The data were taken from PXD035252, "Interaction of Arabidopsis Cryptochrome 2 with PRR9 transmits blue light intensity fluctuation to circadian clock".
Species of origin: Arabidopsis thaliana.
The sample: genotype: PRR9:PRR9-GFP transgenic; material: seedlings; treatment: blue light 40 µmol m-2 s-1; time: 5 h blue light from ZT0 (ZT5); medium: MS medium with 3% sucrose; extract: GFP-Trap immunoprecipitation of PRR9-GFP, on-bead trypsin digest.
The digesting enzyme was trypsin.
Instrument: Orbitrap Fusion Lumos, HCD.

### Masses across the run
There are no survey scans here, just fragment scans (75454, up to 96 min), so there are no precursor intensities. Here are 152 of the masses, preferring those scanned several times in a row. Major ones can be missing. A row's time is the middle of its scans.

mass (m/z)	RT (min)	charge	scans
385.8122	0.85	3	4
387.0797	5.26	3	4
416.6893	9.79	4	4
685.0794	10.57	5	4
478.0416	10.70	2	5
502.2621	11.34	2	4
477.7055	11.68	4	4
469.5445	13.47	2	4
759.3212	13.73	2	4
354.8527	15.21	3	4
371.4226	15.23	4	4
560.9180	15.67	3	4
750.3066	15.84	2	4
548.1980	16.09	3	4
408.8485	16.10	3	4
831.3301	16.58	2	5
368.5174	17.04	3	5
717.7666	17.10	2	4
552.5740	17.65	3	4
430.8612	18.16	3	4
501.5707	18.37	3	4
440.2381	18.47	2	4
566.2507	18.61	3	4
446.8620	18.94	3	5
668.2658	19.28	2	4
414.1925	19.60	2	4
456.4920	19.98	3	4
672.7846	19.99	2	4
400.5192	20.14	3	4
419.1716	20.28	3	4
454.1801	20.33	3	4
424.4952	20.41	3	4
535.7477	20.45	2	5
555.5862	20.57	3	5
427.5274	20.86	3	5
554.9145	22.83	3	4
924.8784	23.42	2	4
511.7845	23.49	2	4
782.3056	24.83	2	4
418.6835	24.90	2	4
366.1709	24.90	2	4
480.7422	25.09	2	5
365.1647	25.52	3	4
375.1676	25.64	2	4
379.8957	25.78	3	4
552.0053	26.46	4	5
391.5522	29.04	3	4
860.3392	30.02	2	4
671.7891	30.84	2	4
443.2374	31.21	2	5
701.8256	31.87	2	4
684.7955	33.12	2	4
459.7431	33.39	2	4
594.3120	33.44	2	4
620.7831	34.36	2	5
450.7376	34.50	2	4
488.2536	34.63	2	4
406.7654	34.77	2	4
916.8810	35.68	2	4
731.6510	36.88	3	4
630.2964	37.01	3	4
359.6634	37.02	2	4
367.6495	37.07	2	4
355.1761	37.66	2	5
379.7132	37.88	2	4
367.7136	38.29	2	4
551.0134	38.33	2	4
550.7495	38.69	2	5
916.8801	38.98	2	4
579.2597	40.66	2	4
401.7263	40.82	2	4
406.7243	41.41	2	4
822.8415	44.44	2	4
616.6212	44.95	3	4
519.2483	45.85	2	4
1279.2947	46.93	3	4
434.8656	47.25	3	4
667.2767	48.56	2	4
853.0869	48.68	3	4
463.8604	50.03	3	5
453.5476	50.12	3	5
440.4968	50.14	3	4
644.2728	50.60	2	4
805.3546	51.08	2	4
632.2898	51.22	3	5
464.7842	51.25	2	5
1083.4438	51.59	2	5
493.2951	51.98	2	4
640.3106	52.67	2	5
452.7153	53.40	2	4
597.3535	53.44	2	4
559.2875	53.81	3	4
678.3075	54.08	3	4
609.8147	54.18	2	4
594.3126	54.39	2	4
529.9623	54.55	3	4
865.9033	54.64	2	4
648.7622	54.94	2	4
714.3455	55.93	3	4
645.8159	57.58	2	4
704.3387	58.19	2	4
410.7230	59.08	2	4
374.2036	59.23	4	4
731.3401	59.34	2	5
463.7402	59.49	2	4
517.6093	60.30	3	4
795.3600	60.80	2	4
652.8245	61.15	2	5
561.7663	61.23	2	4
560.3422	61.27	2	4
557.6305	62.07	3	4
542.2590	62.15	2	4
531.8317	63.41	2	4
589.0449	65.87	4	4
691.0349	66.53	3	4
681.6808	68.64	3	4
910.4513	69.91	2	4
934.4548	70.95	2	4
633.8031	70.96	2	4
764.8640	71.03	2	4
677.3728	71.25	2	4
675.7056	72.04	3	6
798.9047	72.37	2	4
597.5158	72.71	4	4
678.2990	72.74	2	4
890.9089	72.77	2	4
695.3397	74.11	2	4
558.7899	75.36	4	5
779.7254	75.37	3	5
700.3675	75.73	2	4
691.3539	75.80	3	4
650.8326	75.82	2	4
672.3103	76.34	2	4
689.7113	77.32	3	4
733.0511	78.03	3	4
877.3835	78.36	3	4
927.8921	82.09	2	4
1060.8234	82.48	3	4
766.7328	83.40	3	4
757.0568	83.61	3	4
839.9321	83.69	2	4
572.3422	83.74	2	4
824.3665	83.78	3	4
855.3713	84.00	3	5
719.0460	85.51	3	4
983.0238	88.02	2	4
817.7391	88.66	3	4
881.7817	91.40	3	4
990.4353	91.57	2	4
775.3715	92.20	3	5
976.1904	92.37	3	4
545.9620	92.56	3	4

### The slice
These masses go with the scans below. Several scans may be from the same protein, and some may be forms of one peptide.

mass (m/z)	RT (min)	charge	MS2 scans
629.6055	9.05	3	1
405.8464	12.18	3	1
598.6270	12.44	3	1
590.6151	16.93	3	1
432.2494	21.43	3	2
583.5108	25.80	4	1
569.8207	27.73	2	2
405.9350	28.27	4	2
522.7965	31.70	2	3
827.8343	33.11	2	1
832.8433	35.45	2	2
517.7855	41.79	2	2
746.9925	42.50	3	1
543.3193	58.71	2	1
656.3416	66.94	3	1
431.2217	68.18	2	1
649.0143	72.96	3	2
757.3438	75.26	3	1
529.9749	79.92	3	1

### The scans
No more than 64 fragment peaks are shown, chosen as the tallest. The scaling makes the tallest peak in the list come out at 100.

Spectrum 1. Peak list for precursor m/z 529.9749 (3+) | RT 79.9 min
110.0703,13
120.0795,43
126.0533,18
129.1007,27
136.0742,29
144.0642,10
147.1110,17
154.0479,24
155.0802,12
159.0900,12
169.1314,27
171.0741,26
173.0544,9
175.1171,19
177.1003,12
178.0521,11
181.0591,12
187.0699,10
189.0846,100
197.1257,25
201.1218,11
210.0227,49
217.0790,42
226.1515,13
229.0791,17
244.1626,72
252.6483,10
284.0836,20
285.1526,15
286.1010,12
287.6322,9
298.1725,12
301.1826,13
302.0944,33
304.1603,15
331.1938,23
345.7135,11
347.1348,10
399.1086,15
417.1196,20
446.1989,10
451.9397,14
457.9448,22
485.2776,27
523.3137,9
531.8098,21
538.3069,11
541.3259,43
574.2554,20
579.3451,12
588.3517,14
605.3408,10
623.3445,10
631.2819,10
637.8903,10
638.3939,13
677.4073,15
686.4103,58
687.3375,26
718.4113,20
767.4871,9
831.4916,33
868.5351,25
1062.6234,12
Peak identities: 189.0846 (a2) | 244.1626 (y2) | 686.4103 (y12 2+) | 541.3259 (y5) | 217.0790 (b2) | 129.1007 (y1-H2O) | 868.5351 (y8) | 331.1938 (y3) | 457.9448 (y12 3+) | 531.8098 (y9 2+) | 718.4113 (int PVIH(+57.02)TL) | 147.1110 (y1) | 677.4073 (y12-H2O 2+) | 588.3517 (y10 2+) | 110.0703 (imm. H) | 226.1515 (y2-H2O) | 638.3939 (y11 2+ isotope) | 1062.6234 (y9) | 298.1725 (int PLS) | 579.3451 (y10-H2O 2+) | 637.8903 (y11 2+) | 767.4871 (y7) | 523.3137 (y5-H2O)
Call: SEPVIH(+57.02)TLLPLSPK (high, 90%)
Source protein: ATP synthase gamma chain 1, chloroplastic (ATPC1, Q01908)

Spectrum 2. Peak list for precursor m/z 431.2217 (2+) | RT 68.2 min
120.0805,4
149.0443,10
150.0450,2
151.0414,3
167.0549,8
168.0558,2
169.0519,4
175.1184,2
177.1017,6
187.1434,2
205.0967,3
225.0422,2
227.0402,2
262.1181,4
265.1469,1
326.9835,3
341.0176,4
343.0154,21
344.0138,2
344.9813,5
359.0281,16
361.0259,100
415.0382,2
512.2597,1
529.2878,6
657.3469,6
Peak identities: 177.1017 (a2) | 529.2878 (y4) | 657.3469 (y6) | 120.0805 (imm. F) | 262.1181 (b3) | 205.0967 (b2) | 175.1184 (y1) | 512.2597 (y4-NH3) | 265.1469 (y4 2+)
Call: GFGAPWAR (high, 90%)
Source protein: Zinc finger CCCH domain-containing protein 17 (At2g02160, Q9ZUM0)

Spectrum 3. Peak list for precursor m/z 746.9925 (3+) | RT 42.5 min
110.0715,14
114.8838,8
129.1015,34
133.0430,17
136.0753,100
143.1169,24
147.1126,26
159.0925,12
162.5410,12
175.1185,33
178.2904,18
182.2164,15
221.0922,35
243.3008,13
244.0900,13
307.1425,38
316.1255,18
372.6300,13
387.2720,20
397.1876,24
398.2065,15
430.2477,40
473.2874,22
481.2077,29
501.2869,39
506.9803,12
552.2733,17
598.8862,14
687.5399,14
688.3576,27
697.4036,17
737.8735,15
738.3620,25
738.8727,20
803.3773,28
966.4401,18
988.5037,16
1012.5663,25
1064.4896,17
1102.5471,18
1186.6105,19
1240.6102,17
Peak identities: 136.0753 (imm. Y) | 221.0922 (b2) | 175.1185 (y1) | 803.3773 (y7) | 688.3576 (y6) | 387.2720 (y3) | 1102.5471 (y10) | 316.1255 (int NNS) | 966.4401 (y17 2+) | 988.5037 (y9) | 110.0715 (imm. H)
Call: YGSDDNNSFHNGKDADDVLR (high, 90%)
Source protein: Zinc finger CCCH domain-containing protein 17 (At2g02160, Q9ZUM0)

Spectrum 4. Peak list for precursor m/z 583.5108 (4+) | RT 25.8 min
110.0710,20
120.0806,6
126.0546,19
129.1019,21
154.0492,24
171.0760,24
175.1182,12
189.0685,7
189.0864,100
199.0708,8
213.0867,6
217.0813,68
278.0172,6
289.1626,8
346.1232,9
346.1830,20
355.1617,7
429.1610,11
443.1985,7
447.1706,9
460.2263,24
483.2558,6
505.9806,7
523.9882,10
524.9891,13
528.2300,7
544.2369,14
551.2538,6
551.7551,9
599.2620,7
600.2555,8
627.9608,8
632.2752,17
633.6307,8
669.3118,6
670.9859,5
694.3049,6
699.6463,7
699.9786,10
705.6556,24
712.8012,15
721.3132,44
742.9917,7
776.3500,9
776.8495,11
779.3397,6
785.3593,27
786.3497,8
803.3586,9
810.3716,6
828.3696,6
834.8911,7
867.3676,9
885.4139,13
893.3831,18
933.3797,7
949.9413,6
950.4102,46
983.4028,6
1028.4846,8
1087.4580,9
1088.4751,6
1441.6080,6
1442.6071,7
Peak identities: 189.0864 (a2) | 217.0813 (b2) | 950.4102 (y11) | 721.3132 (y15 2+) | 785.3593 (y16 2+) | 705.6556 (y21 3+) | 460.2263 (y5) | 346.1830 (y4) | 110.0710 (imm. H) | 893.3831 (y10) | 632.2752 (y7) | 712.8012 (y15-NH3 2+) | 544.2369 (y12 2+) | 885.4139 (y18 2+) | 175.1182 (y1) | 776.8495 (b15 2+) | 447.1706 (int SEET) | 346.1232 (int ESE) | 1087.4580 (y12) | 776.3500 (y16-H2O 2+) | 289.1626 (y3) | 199.0708 (b2-H2O) | 633.6307 (y19 3+) | 834.8911 (y17 2+) | 1442.6071 (y15 isotope) | 443.1985 (y5-NH3) | 599.2620 (y13-H2O 2+) | 355.1617 (int PEQ) | 933.3797 (y11-NH3) | 1441.6080 (y15) | 949.9413 (y19 2+) | 483.2558 (int KPEQ) | 779.3397 (y8) | 120.0806 (imm. F)
Call: SESEETVKPEQHGGGFGDNGGGR (very high, 99%)
Source protein: Glycine-rich protein 3 short isoform (GRP3S, Q9ZSJ6)

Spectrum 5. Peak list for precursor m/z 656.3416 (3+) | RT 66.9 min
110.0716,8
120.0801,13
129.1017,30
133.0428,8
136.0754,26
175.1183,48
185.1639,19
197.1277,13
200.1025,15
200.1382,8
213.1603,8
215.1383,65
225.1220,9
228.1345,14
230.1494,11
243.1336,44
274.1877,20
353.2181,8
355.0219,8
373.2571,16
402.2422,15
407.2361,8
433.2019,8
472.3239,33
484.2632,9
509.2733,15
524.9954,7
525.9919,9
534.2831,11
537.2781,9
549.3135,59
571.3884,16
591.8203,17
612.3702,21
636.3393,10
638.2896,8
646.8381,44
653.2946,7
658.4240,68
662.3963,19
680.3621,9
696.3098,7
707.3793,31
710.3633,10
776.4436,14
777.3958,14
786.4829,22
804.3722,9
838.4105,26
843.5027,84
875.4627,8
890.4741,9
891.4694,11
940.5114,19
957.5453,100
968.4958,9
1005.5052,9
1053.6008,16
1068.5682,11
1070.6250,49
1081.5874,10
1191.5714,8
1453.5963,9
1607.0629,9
Peak identities: 549.3135 (y4) | 175.1183 (y1) | 707.3793 (b7) | 838.4105 (b16-H2O 2+) | 274.1877 (y2) | 662.3963 (y5) | 402.2422 (y3) | 200.1025 (b2) | 776.4436 (y6) | 120.0801 (imm. F) | 891.4694 (b9) | 636.3393 (b6) | 537.2781 (b5) | 1005.5052 (y8) | 890.4741 (y7) | 110.0716 (imm. H) | 875.4627 (y16-H2O 2+) | 1191.5714 (b12) | 407.2361 (int VHVA)
Call: AQTVHVAPSADNNLFQVR (very high, 99%)
Source protein: hypothetical protein (At3g05850, A0A384KT86)
Likely interfering peptide: ELLNGQSVVVVR, 2+, precursor 656.88. Ions: 243.1336 (b2) | 373.2571 (y3) | 472.3239 (y4) | 571.3884 (y5) | 658.4240 (y6) | 786.4829 (y7) | 843.5027 (y8) | 940.5114 (b9) | 957.5453 (y9) | 1070.6250 (y10)

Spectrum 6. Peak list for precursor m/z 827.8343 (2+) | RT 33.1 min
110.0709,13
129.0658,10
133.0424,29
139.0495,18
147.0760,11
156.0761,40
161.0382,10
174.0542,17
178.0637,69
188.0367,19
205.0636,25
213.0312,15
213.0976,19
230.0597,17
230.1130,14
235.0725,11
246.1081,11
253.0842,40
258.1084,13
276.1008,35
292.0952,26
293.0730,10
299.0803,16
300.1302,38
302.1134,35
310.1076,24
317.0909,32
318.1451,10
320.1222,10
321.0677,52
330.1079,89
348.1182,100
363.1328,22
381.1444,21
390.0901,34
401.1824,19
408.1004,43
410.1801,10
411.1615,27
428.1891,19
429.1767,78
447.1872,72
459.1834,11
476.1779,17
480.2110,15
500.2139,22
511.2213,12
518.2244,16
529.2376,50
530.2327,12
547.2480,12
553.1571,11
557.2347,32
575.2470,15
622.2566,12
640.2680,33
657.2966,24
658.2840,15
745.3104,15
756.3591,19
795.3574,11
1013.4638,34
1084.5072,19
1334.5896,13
Peak identities: 321.0677 (b2) | 529.2376 (y5) | 408.1004 (b3) | 156.0761 (y1) | 300.1302 (y3) | 1013.4638 (y10) | 390.0901 (b3-H2O) | 640.2680 (y6-NH3) | 133.0424 (a1) | 411.1615 (y4-NH3) | 657.2966 (y6) | 213.0976 (y2) | 1084.5072 (y11) | 428.1891 (y4) | 756.3591 (y7) | 1334.5896 (y13) | 110.0709 (imm. H) | 258.1084 (int AGE) | 511.2213 (y5-H2O) | 553.1571 (b4-H2O) | 410.1801 (y4-H2O) | 293.0730 (a2)
Call: C(+57.02)C(+57.02)SYAGEAVQTQSGH (very high, 99%)
Source protein: Glycine-rich protein 3 short isoform (GRP3S, Q9ZSJ6)

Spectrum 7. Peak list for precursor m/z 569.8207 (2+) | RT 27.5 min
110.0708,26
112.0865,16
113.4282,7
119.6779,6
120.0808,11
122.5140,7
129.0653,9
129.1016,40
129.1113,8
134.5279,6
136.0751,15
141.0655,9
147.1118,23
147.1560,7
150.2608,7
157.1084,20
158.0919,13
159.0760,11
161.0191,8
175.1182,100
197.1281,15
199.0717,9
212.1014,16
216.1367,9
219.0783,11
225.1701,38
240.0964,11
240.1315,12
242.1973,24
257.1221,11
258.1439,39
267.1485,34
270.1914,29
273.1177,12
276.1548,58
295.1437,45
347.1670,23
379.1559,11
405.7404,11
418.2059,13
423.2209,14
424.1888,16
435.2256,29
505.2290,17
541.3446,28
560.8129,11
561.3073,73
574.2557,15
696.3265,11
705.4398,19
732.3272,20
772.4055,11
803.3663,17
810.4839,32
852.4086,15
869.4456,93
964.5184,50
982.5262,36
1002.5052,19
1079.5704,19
Peak identities: 175.1182 (y1) | 869.4456 (y8) | 561.3073 (precursor-NH3 2+) | 964.5184 (b9) | 982.5262 (y9) | 435.2256 (y8 2+) | 270.1914 (b2) | 242.1973 (a2) | 347.1670 (y3) | 157.1084 (y1-H2O) | 705.4398 (b6) | 112.0865 (imm. R-NH3) | 158.0919 (y1-NH3) | 273.1177 (y2-NH3) | 560.8129 (precursor-H2O 2+) | 129.1113 (a1)
Call: RLPPIQSGDR (very high, 99%)
Source protein: Small ribosomal subunit protein bS18c (rps18, P56807)

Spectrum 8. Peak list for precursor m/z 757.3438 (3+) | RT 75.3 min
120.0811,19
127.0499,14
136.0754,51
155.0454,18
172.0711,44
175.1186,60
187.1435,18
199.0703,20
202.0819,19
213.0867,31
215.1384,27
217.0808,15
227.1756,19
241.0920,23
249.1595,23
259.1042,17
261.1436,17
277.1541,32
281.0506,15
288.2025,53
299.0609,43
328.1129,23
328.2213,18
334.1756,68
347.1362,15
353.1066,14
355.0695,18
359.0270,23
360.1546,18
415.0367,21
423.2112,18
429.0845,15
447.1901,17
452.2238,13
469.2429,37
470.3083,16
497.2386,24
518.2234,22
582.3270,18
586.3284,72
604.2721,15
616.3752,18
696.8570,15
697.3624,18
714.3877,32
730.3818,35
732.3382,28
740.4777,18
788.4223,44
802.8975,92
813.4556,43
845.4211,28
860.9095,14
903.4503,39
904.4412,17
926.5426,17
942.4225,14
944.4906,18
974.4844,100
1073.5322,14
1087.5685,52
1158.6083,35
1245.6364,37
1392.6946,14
Peak identities: 974.4844 (y9) | 802.8975 (y15 2+) | 175.1186 (y1) | 288.2025 (y2) | 1087.5685 (y10) | 136.0754 (imm. Y) | 788.4223 (y7) | 172.0711 (b2) | 903.4503 (y8) | 1245.6364 (y12) | 1158.6083 (y11) | 213.0867 (int DP) | 241.0920 (b3-H2O) | 328.1129 (int DPD) | 518.2234 (int PDFSA) | 199.0703 (int SE-H2O) | 120.0811 (imm. F) | 202.0819 (int NS) | 616.3752 (y5) | 697.3624 (y13 2+ isotope) | 155.0454 (b2-NH3) | 360.1546 (int PDF) | 259.1042 (b3) | 217.0808 (int SE) | 696.8570 (y13 2+) | 1392.6946 (y13) | 452.2238 (y8 2+)
Call: GNSEYDPDFSAIADGDKEALR (very high, 99%)
Source protein: Zinc finger CCCH domain-containing protein 17 (At2g02160, Q9ZUM0)

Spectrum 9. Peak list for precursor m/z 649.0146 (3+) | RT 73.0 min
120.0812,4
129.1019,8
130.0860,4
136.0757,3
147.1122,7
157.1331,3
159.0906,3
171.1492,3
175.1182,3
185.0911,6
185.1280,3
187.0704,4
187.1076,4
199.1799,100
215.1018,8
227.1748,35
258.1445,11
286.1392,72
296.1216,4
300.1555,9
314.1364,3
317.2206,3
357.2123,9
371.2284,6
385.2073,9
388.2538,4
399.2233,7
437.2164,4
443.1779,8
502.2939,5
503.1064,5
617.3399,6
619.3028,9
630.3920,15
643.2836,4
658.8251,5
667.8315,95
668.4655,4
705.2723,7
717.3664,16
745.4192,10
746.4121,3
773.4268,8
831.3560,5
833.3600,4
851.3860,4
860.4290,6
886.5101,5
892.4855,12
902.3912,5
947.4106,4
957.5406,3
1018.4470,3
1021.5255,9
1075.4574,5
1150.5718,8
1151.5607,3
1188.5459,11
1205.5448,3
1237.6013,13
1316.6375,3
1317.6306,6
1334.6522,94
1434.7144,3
Peak identities: 199.1799 (a2) | 667.8315 (y12 2+) | 1334.6522 (y12) | 286.1392 (int ADV) | 227.1748 (b2) | 717.3664 (y13 2+) | 630.3920 (y6) | 1237.6013 (y11) | 892.4855 (y8) | 745.4192 (y7) | 619.3028 (y11 2+) | 385.2073 (int ADVV) | 300.1555 (int IAD) | 1021.5255 (y9) | 215.1018 (int DV) | 1150.5718 (y10) | 443.1779 (int PSEE) | 129.1019 (y1-H2O) | 705.2723 (int PSEEFD) | 147.1122 (y1) | 399.2233 (int IADV) | 1317.6306 (y12-NH3) | 371.2284 (y4-NH3) | 185.0911 (int PS) | 502.2939 (y5) | 658.8251 (y12-H2O 2+) | 388.2538 (y4) | 187.0704 (int AD) | 120.0812 (imm. F) | 187.1076 (int DV-CO) | 296.1216 (int PSE-H2O) | 130.0860 (y1-NH3) | 314.1364 (int PSE) | 185.1280 (int IA) | 1316.6375 (y12-H2O) | 157.1331 (int IA-CO) | 317.2206 (y3)
Call: IIADVVPSEEFDKNAGIK (very high, 99%)
Source protein: ATP-dependent Clp protease proteolytic subunit-related protein 3, chloroplastic (CLPR3, Q8L770)

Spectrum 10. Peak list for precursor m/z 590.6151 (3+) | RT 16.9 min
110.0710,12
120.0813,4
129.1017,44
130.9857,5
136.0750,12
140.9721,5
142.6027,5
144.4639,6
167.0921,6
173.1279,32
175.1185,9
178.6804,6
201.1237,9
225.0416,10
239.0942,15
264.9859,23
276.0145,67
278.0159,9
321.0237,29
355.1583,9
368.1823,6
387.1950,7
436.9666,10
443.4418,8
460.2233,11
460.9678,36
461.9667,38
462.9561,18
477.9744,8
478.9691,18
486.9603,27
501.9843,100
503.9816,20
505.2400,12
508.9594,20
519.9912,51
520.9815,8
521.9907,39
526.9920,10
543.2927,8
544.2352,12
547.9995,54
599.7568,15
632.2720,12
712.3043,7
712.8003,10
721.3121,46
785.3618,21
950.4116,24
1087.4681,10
Against scan 4, the neutral mass is about 561.19 Da lighter. Shared peaks include that scan's y1, y5, y7, y11, y12, y12 2+, y15 2+ and y16 2+.
Peak identities: 721.3121 (y15 2+) | 173.1279 (a2) | 950.4116 (y11) | 785.3618 (y16 2+) | 599.7568 (y13-NH3 2+) | 632.2720 (y7) | 544.2352 (y12 2+) | 110.0710 (imm. H) | 460.2233 (y5) | 1087.4681 (y12) | 712.8003 (y15-NH3 2+) | 355.1583 (int PEQ) | 175.1185 (y1) | 201.1237 (b2) | 712.3043 (y15-H2O 2+) | 120.0813 (imm. F)
Call: TVKPEQHGGGFGDNGGGR (high, 90%)
Source protein: Glycine-rich protein 3 short isoform (GRP3S, Q9ZSJ6)

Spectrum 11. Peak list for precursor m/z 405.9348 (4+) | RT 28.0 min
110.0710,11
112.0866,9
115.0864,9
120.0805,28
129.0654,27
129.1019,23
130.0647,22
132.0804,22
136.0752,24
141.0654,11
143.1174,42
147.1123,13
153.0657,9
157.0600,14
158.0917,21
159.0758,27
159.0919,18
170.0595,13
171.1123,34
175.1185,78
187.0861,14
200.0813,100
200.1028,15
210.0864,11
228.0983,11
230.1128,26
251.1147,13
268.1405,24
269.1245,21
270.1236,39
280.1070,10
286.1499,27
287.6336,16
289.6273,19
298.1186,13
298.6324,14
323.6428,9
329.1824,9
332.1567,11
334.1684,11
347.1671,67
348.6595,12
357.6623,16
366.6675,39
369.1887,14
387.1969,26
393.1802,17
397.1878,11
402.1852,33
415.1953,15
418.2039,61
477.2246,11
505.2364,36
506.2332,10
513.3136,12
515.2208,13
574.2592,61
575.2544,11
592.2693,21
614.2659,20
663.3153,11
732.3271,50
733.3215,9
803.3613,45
Peak identities: no assignments
Call: no reliable match

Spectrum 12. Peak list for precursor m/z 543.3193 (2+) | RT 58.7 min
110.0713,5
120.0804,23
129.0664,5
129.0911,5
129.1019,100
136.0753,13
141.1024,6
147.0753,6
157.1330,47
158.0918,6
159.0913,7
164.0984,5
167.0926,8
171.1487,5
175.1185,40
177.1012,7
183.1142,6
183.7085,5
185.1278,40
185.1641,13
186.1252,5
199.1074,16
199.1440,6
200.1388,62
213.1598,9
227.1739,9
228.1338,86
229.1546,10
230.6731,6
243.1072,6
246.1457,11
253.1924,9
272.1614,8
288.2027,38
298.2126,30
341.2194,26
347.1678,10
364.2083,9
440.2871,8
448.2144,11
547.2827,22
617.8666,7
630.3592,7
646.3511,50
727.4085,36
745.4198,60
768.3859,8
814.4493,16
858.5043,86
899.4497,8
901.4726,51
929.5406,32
Peak identities: 129.1019 (a1) | 858.5043 (y8) | 228.1338 (b2) | 200.1388 (a2) | 745.4198 (y7) | 646.3511 (y6) | 157.1330 (int AL-CO) | 185.1278 (int AL) | 175.1185 (y1) | 727.4085 (y7-H2O) | 929.5406 (y9) | 298.2126 (int VVV) | 341.2194 (b3) | 547.2827 (y5) | 185.1641 (int LV-CO) | 448.2144 (y4) | 347.1678 (y3) | 213.1598 (int LV) | 364.2083 (y7-H2O 2+) | 440.2871 (b4) | 199.1440 (int VV) | 158.0918 (y1-NH3) | 171.1487 (int VV-CO)
Call: (+57.02)-VALVVVTGDR (high, 85%)
Source protein: ATP synthase gamma chain 1, chloroplastic (ATPC1, Q01908)

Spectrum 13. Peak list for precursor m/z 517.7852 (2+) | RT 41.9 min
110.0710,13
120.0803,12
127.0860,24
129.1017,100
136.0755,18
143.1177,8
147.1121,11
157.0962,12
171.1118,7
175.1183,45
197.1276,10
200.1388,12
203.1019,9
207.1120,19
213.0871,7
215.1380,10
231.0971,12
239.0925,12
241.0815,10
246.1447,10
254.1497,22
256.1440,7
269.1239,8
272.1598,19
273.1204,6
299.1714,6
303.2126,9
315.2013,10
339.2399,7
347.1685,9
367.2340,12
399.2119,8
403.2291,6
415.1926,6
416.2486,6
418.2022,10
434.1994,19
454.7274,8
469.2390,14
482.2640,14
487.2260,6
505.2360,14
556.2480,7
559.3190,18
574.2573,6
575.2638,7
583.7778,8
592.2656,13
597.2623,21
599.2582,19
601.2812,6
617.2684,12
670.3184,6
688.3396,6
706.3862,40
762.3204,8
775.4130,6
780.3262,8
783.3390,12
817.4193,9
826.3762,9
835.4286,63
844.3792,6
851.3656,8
Peak identities: 835.4286 (y7) | 175.1183 (y1) | 706.3862 (y6) | 559.3190 (y5) | 482.2640 (y8 2+) | 120.0803 (imm. F) | 200.1388 (b2) | 817.4193 (y7-H2O) | 273.1204 (y2-NH3) | 403.2291 (y3)
Call: AKEFGVIDR (very high, 99%)
Source protein: ATP-dependent Clp protease proteolytic subunit-related protein 3, chloroplastic (CLPR3, Q8L770)

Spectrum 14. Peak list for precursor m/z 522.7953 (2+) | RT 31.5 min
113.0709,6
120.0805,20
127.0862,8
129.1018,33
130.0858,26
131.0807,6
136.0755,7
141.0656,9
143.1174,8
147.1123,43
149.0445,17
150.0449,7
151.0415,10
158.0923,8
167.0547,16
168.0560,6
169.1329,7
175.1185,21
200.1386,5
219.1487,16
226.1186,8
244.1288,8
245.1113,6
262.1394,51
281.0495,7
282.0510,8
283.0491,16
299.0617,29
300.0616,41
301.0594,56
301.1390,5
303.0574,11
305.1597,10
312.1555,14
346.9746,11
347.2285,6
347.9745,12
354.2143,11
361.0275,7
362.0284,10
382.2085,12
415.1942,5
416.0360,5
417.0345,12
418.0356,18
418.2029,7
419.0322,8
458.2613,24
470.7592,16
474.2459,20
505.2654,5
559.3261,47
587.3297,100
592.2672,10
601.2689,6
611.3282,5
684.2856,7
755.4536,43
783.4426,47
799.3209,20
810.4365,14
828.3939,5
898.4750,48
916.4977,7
Peak identities: 587.3297 (b4) | 262.1394 (y2) | 898.4750 (b7) | 783.4426 (b6) | 147.1123 (y1) | 755.4536 (a6) | 129.1018 (y1-H2O) | 130.0858 (y1-NH3) | 458.2613 (y4) | 474.2459 (b3) | 312.1555 (int PVD) | 244.1288 (y2-H2O) | 136.0755 (imm. Y) | 245.1113 (y2-NH3)
Call: (+57.02)-RPYIPVDK (very low, 35%)
Source protein: ATP synthase gamma chain 1, chloroplastic (ATPC1, Q01908), if the peptide is right

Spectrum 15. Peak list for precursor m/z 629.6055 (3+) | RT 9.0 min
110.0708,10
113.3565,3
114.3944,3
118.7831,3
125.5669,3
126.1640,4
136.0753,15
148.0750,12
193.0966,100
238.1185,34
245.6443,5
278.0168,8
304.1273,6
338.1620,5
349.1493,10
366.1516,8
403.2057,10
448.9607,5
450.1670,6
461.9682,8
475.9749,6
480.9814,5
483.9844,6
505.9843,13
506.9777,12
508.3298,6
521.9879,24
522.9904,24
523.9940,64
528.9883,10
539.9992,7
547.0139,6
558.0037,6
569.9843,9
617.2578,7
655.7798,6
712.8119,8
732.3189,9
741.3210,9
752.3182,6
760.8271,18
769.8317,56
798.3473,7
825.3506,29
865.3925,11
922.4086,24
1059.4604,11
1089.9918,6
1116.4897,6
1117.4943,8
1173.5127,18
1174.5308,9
Peak identities: 193.0966 (a1) | 769.8317 (y19 2+) | 825.3506 (y20-NH3 2+) | 922.4086 (y11) | 1173.5127 (y14) | 136.0753 (imm. Y) | 1059.4604 (y12) | 865.3925 (y10) | 403.2057 (y5) | 349.1493 (b2) | 110.0708 (imm. H) | 741.3210 (y18 2+) | 1117.4943 (y13 isotope) | 712.8119 (y17 2+) | 1116.4897 (y13) | 655.7798 (y15 2+)
Call: (+57.02)-YQGGGGHGGHGGGGYQGGGGR (moderate, 65%)
Source protein: Glycine-rich protein 3 short isoform (GRP3S, Q9ZSJ6), if the peptide is right

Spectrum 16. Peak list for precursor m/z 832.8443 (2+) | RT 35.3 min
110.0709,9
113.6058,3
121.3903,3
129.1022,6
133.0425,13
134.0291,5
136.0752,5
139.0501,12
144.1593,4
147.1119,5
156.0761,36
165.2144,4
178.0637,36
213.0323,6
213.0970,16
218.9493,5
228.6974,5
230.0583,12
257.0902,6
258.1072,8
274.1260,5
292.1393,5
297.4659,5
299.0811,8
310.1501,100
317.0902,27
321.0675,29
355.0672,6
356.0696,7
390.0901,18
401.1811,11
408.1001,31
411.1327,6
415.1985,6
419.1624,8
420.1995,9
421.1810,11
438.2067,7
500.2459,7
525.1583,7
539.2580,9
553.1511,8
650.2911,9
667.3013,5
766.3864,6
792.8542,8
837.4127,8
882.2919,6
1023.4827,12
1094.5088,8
Peak identities: 310.1501 (y3) | 156.0761 (y1) | 408.1001 (b3) | 321.0675 (b2) | 390.0901 (b3-H2O) | 213.0970 (y2) | 133.0425 (a1) | 1023.4827 (y10) | 421.1810 (y4-NH3) | 420.1995 (y4-H2O) | 110.0709 (imm. H) | 650.2911 (y6-NH3) | 539.2580 (y5) | 553.1511 (b4-H2O) | 258.1072 (int AGE) | 1094.5088 (y11) | 837.4127 (y8) | 438.2067 (y4) | 411.1327 (int C(+57.02)SY) | 766.3864 (y7) | 292.1393 (y3-H2O) | 136.0752 (imm. Y)
Call: C(+57.02)C(+57.02)SYAGEAVQTQPGH (very high, 99%)
Source protein: a variant or close relative of Glycine-rich protein 3 short isoform (GRP3S, Q9ZSJ6)

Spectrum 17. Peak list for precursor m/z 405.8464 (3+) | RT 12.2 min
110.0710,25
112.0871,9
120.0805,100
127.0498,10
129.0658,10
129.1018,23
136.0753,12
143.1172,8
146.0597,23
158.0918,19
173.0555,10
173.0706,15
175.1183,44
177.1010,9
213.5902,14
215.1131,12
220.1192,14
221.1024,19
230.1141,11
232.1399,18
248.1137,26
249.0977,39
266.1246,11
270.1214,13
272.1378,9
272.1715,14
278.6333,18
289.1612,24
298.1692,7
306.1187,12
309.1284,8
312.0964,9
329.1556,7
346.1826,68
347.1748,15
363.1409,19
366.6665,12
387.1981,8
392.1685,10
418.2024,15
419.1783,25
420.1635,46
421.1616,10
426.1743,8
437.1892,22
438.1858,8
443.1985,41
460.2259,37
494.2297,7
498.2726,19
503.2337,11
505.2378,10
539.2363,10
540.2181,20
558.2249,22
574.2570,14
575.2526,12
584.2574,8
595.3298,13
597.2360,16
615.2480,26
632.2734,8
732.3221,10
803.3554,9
Compared with scan 10, this peptide measures about 554.31 Da lighter. Shared peaks include scan 10's y1, y5 and y7.
Peak identities: 120.0805 (imm. F) | 346.1826 (y4) | 420.1635 (b5-NH3) | 175.1183 (y1) | 443.1985 (y5-NH3) | 249.0977 (b2-NH3) | 460.2259 (y5) | 248.1137 (b2-H2O) | 615.2480 (y7-NH3) | 110.0710 (imm. H) | 419.1783 (b5-H2O) | 289.1612 (y3) | 558.2249 (y6-NH3) | 437.1892 (b5) | 363.1409 (b4-NH3) | 158.0918 (y1-NH3) | 232.1399 (y2) | 575.2526 (y6) | 306.1187 (b3-NH3) | 215.1131 (y2-NH3) | 266.1246 (b2) | 173.0555 (int GD) | 272.1378 (y3-NH3) | 112.0871 (imm. R-NH3) | 438.1858 (y10-H2O 2+) | 632.2734 (y7) | 584.2574 (b6) | 309.1284 (int HGGG) | 329.1556 (y4-NH3)
Call: QHGGGFGDNGGGR (very high, 99%)
Source protein: Glycine-rich protein 3 short isoform (GRP3S, Q9ZSJ6)

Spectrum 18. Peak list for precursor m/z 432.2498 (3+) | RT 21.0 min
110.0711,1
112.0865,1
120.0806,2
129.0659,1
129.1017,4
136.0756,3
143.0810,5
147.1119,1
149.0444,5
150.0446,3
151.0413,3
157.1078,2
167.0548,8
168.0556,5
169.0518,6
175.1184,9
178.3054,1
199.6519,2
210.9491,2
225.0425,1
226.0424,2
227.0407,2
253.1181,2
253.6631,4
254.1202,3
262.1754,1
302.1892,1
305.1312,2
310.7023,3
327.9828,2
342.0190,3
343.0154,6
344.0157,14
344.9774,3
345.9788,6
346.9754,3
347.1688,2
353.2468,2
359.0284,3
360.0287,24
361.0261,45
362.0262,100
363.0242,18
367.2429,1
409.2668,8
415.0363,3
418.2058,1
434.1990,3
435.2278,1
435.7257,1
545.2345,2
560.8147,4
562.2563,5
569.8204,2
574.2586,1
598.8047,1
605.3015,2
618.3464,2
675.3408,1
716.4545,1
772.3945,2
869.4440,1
Against scan 7, the neutral mass is about 156.10 Da heavier. Shared peaks include that scan's y1, y3, y8 and y8 2+.
Peak identities: 175.1184 (y1) | 409.2668 (b3-NH3) | 562.2563 (y5) | 560.8147 (b10 2+) | 253.6631 (b4-NH3 2+) | 434.1990 (y4) | 310.7023 (b5 2+) | 157.1078 (b2 2+) | 569.8204 (y10 2+) | 347.1688 (y3) | 772.3945 (y7) | 545.2345 (y5-NH3) | 112.0865 (imm. R-NH3) | 869.4440 (y8) | 716.4545 (b6-NH3) | 435.7257 (y8 2+ isotope) | 367.2429 (b6 2+) | 435.2278 (y8 2+) | 675.3408 (y6) | 262.1754 (b4 2+) | 302.1892 (b5-NH3 2+)
Call: RRLPPIQSGDR (very high, 99%)
Source protein: Small ribosomal subunit protein bS18c (rps18, P56807)

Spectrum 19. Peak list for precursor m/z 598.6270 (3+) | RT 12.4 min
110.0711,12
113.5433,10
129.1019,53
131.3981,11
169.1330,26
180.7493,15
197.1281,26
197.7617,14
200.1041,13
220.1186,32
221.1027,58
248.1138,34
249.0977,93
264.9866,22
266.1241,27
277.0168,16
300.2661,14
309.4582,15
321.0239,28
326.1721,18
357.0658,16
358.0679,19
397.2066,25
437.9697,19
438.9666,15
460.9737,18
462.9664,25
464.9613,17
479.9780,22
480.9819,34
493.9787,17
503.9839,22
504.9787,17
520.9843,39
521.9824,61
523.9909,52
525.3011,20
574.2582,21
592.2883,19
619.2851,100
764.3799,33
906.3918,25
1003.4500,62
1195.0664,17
Peak identities: 619.2851 (y5) | 249.0977 (b2-NH3) | 1003.4500 (y9) | 129.1019 (y1-H2O) | 248.1138 (b2-H2O) | 764.3799 (y14 2+) | 266.1241 (b2) | 397.2066 (int PVEA) | 906.3918 (y8) | 574.2582 (b5-NH3) | 525.3011 (int PVEAK) | 592.2883 (precursor-H2O 3+) | 326.1721 (int PVE) | 110.0711 (imm. H)
Call: QHPVEAKPATDPQC(+57.02)SK as its M+1 isotope (high, 90%)
Source protein: Zinc finger CCCH domain-containing protein 17 (At2g02160, Q9ZUM0)

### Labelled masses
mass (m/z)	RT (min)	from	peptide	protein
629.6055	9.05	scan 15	(+57.02)-YQGGGGHGGHGGGGYQGGGGR (uncertain)	GRP3S, if the peptide is right
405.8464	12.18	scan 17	QHGGGFGDNGGGR	GRP3S
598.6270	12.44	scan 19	QHPVEAKPATDPQC(+57.02)SK as its M+1 isotope	At2g02160
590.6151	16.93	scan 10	TVKPEQHGGGFGDNGGGR	GRP3S
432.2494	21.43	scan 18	RRLPPIQSGDR	rps18
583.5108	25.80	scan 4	SESEETVKPEQHGGGFGDNGGGR	GRP3S
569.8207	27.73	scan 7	RLPPIQSGDR	rps18
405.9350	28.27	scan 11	unassigned	-
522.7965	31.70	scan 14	(+57.02)-RPYIPVDK (only a guess)	ATPC1, if the peptide is right
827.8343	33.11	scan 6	C(+57.02)C(+57.02)SYAGEAVQTQSGH	GRP3S
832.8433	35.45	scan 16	C(+57.02)C(+57.02)SYAGEAVQTQPGH	a variant or close relative of GRP3S
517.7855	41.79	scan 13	AKEFGVIDR	CLPR3
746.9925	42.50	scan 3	YGSDDNNSFHNGKDADDVLR	At2g02160
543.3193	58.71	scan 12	(+57.02)-VALVVVTGDR	ATPC1
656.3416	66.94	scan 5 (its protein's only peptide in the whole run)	AQTVHVAPSADNNLFQVR	hypothetical protein (A0A384KT86) (rests on one peptide)
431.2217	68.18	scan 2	GFGAPWAR	At2g02160
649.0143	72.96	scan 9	IIADVVPSEEFDKNAGIK	CLPR3
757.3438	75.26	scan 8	GNSEYDPDFSAIADGDKEALR	At2g02160
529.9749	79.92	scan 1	SEPVIH(+57.02)TLLPLSPK	ATPC1

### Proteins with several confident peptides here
- Scans 1 and 12: 2 peptides of ATP synthase gamma chain 1, chloroplastic (ATPC1, Q01908). These scans cover residues 127-136 and 232-245 of its 373 residues. Scan 14 may belong here too.
- Scans 2, 3, 8 and 19: 4 peptides of Zinc finger CCCH domain-containing protein 17 (At2g02160, Q9ZUM0). These scans cover residues 148-163, 244-263, 297-317 and 471-478 of its 669 residues.
- Scans 4, 6, 10, 16 and 17: 5 peptides of Glycine-rich protein 3 short isoform (GRP3S, Q9ZSJ6) or of its close relatives. Scan 15 may belong here too.
- Scans 7 and 18: 2 peptides of Small ribosomal subunit protein bS18c (rps18, P56807). These scans cover residues 17-27 of its 101 residues.
- Scans 9 and 13: 2 peptides of ATP-dependent Clp protease proteolytic subunit-related protein 3, chloroplastic (CLPR3, Q8L770). These scans cover residues 293-301 and 310-327 of its 330 residues.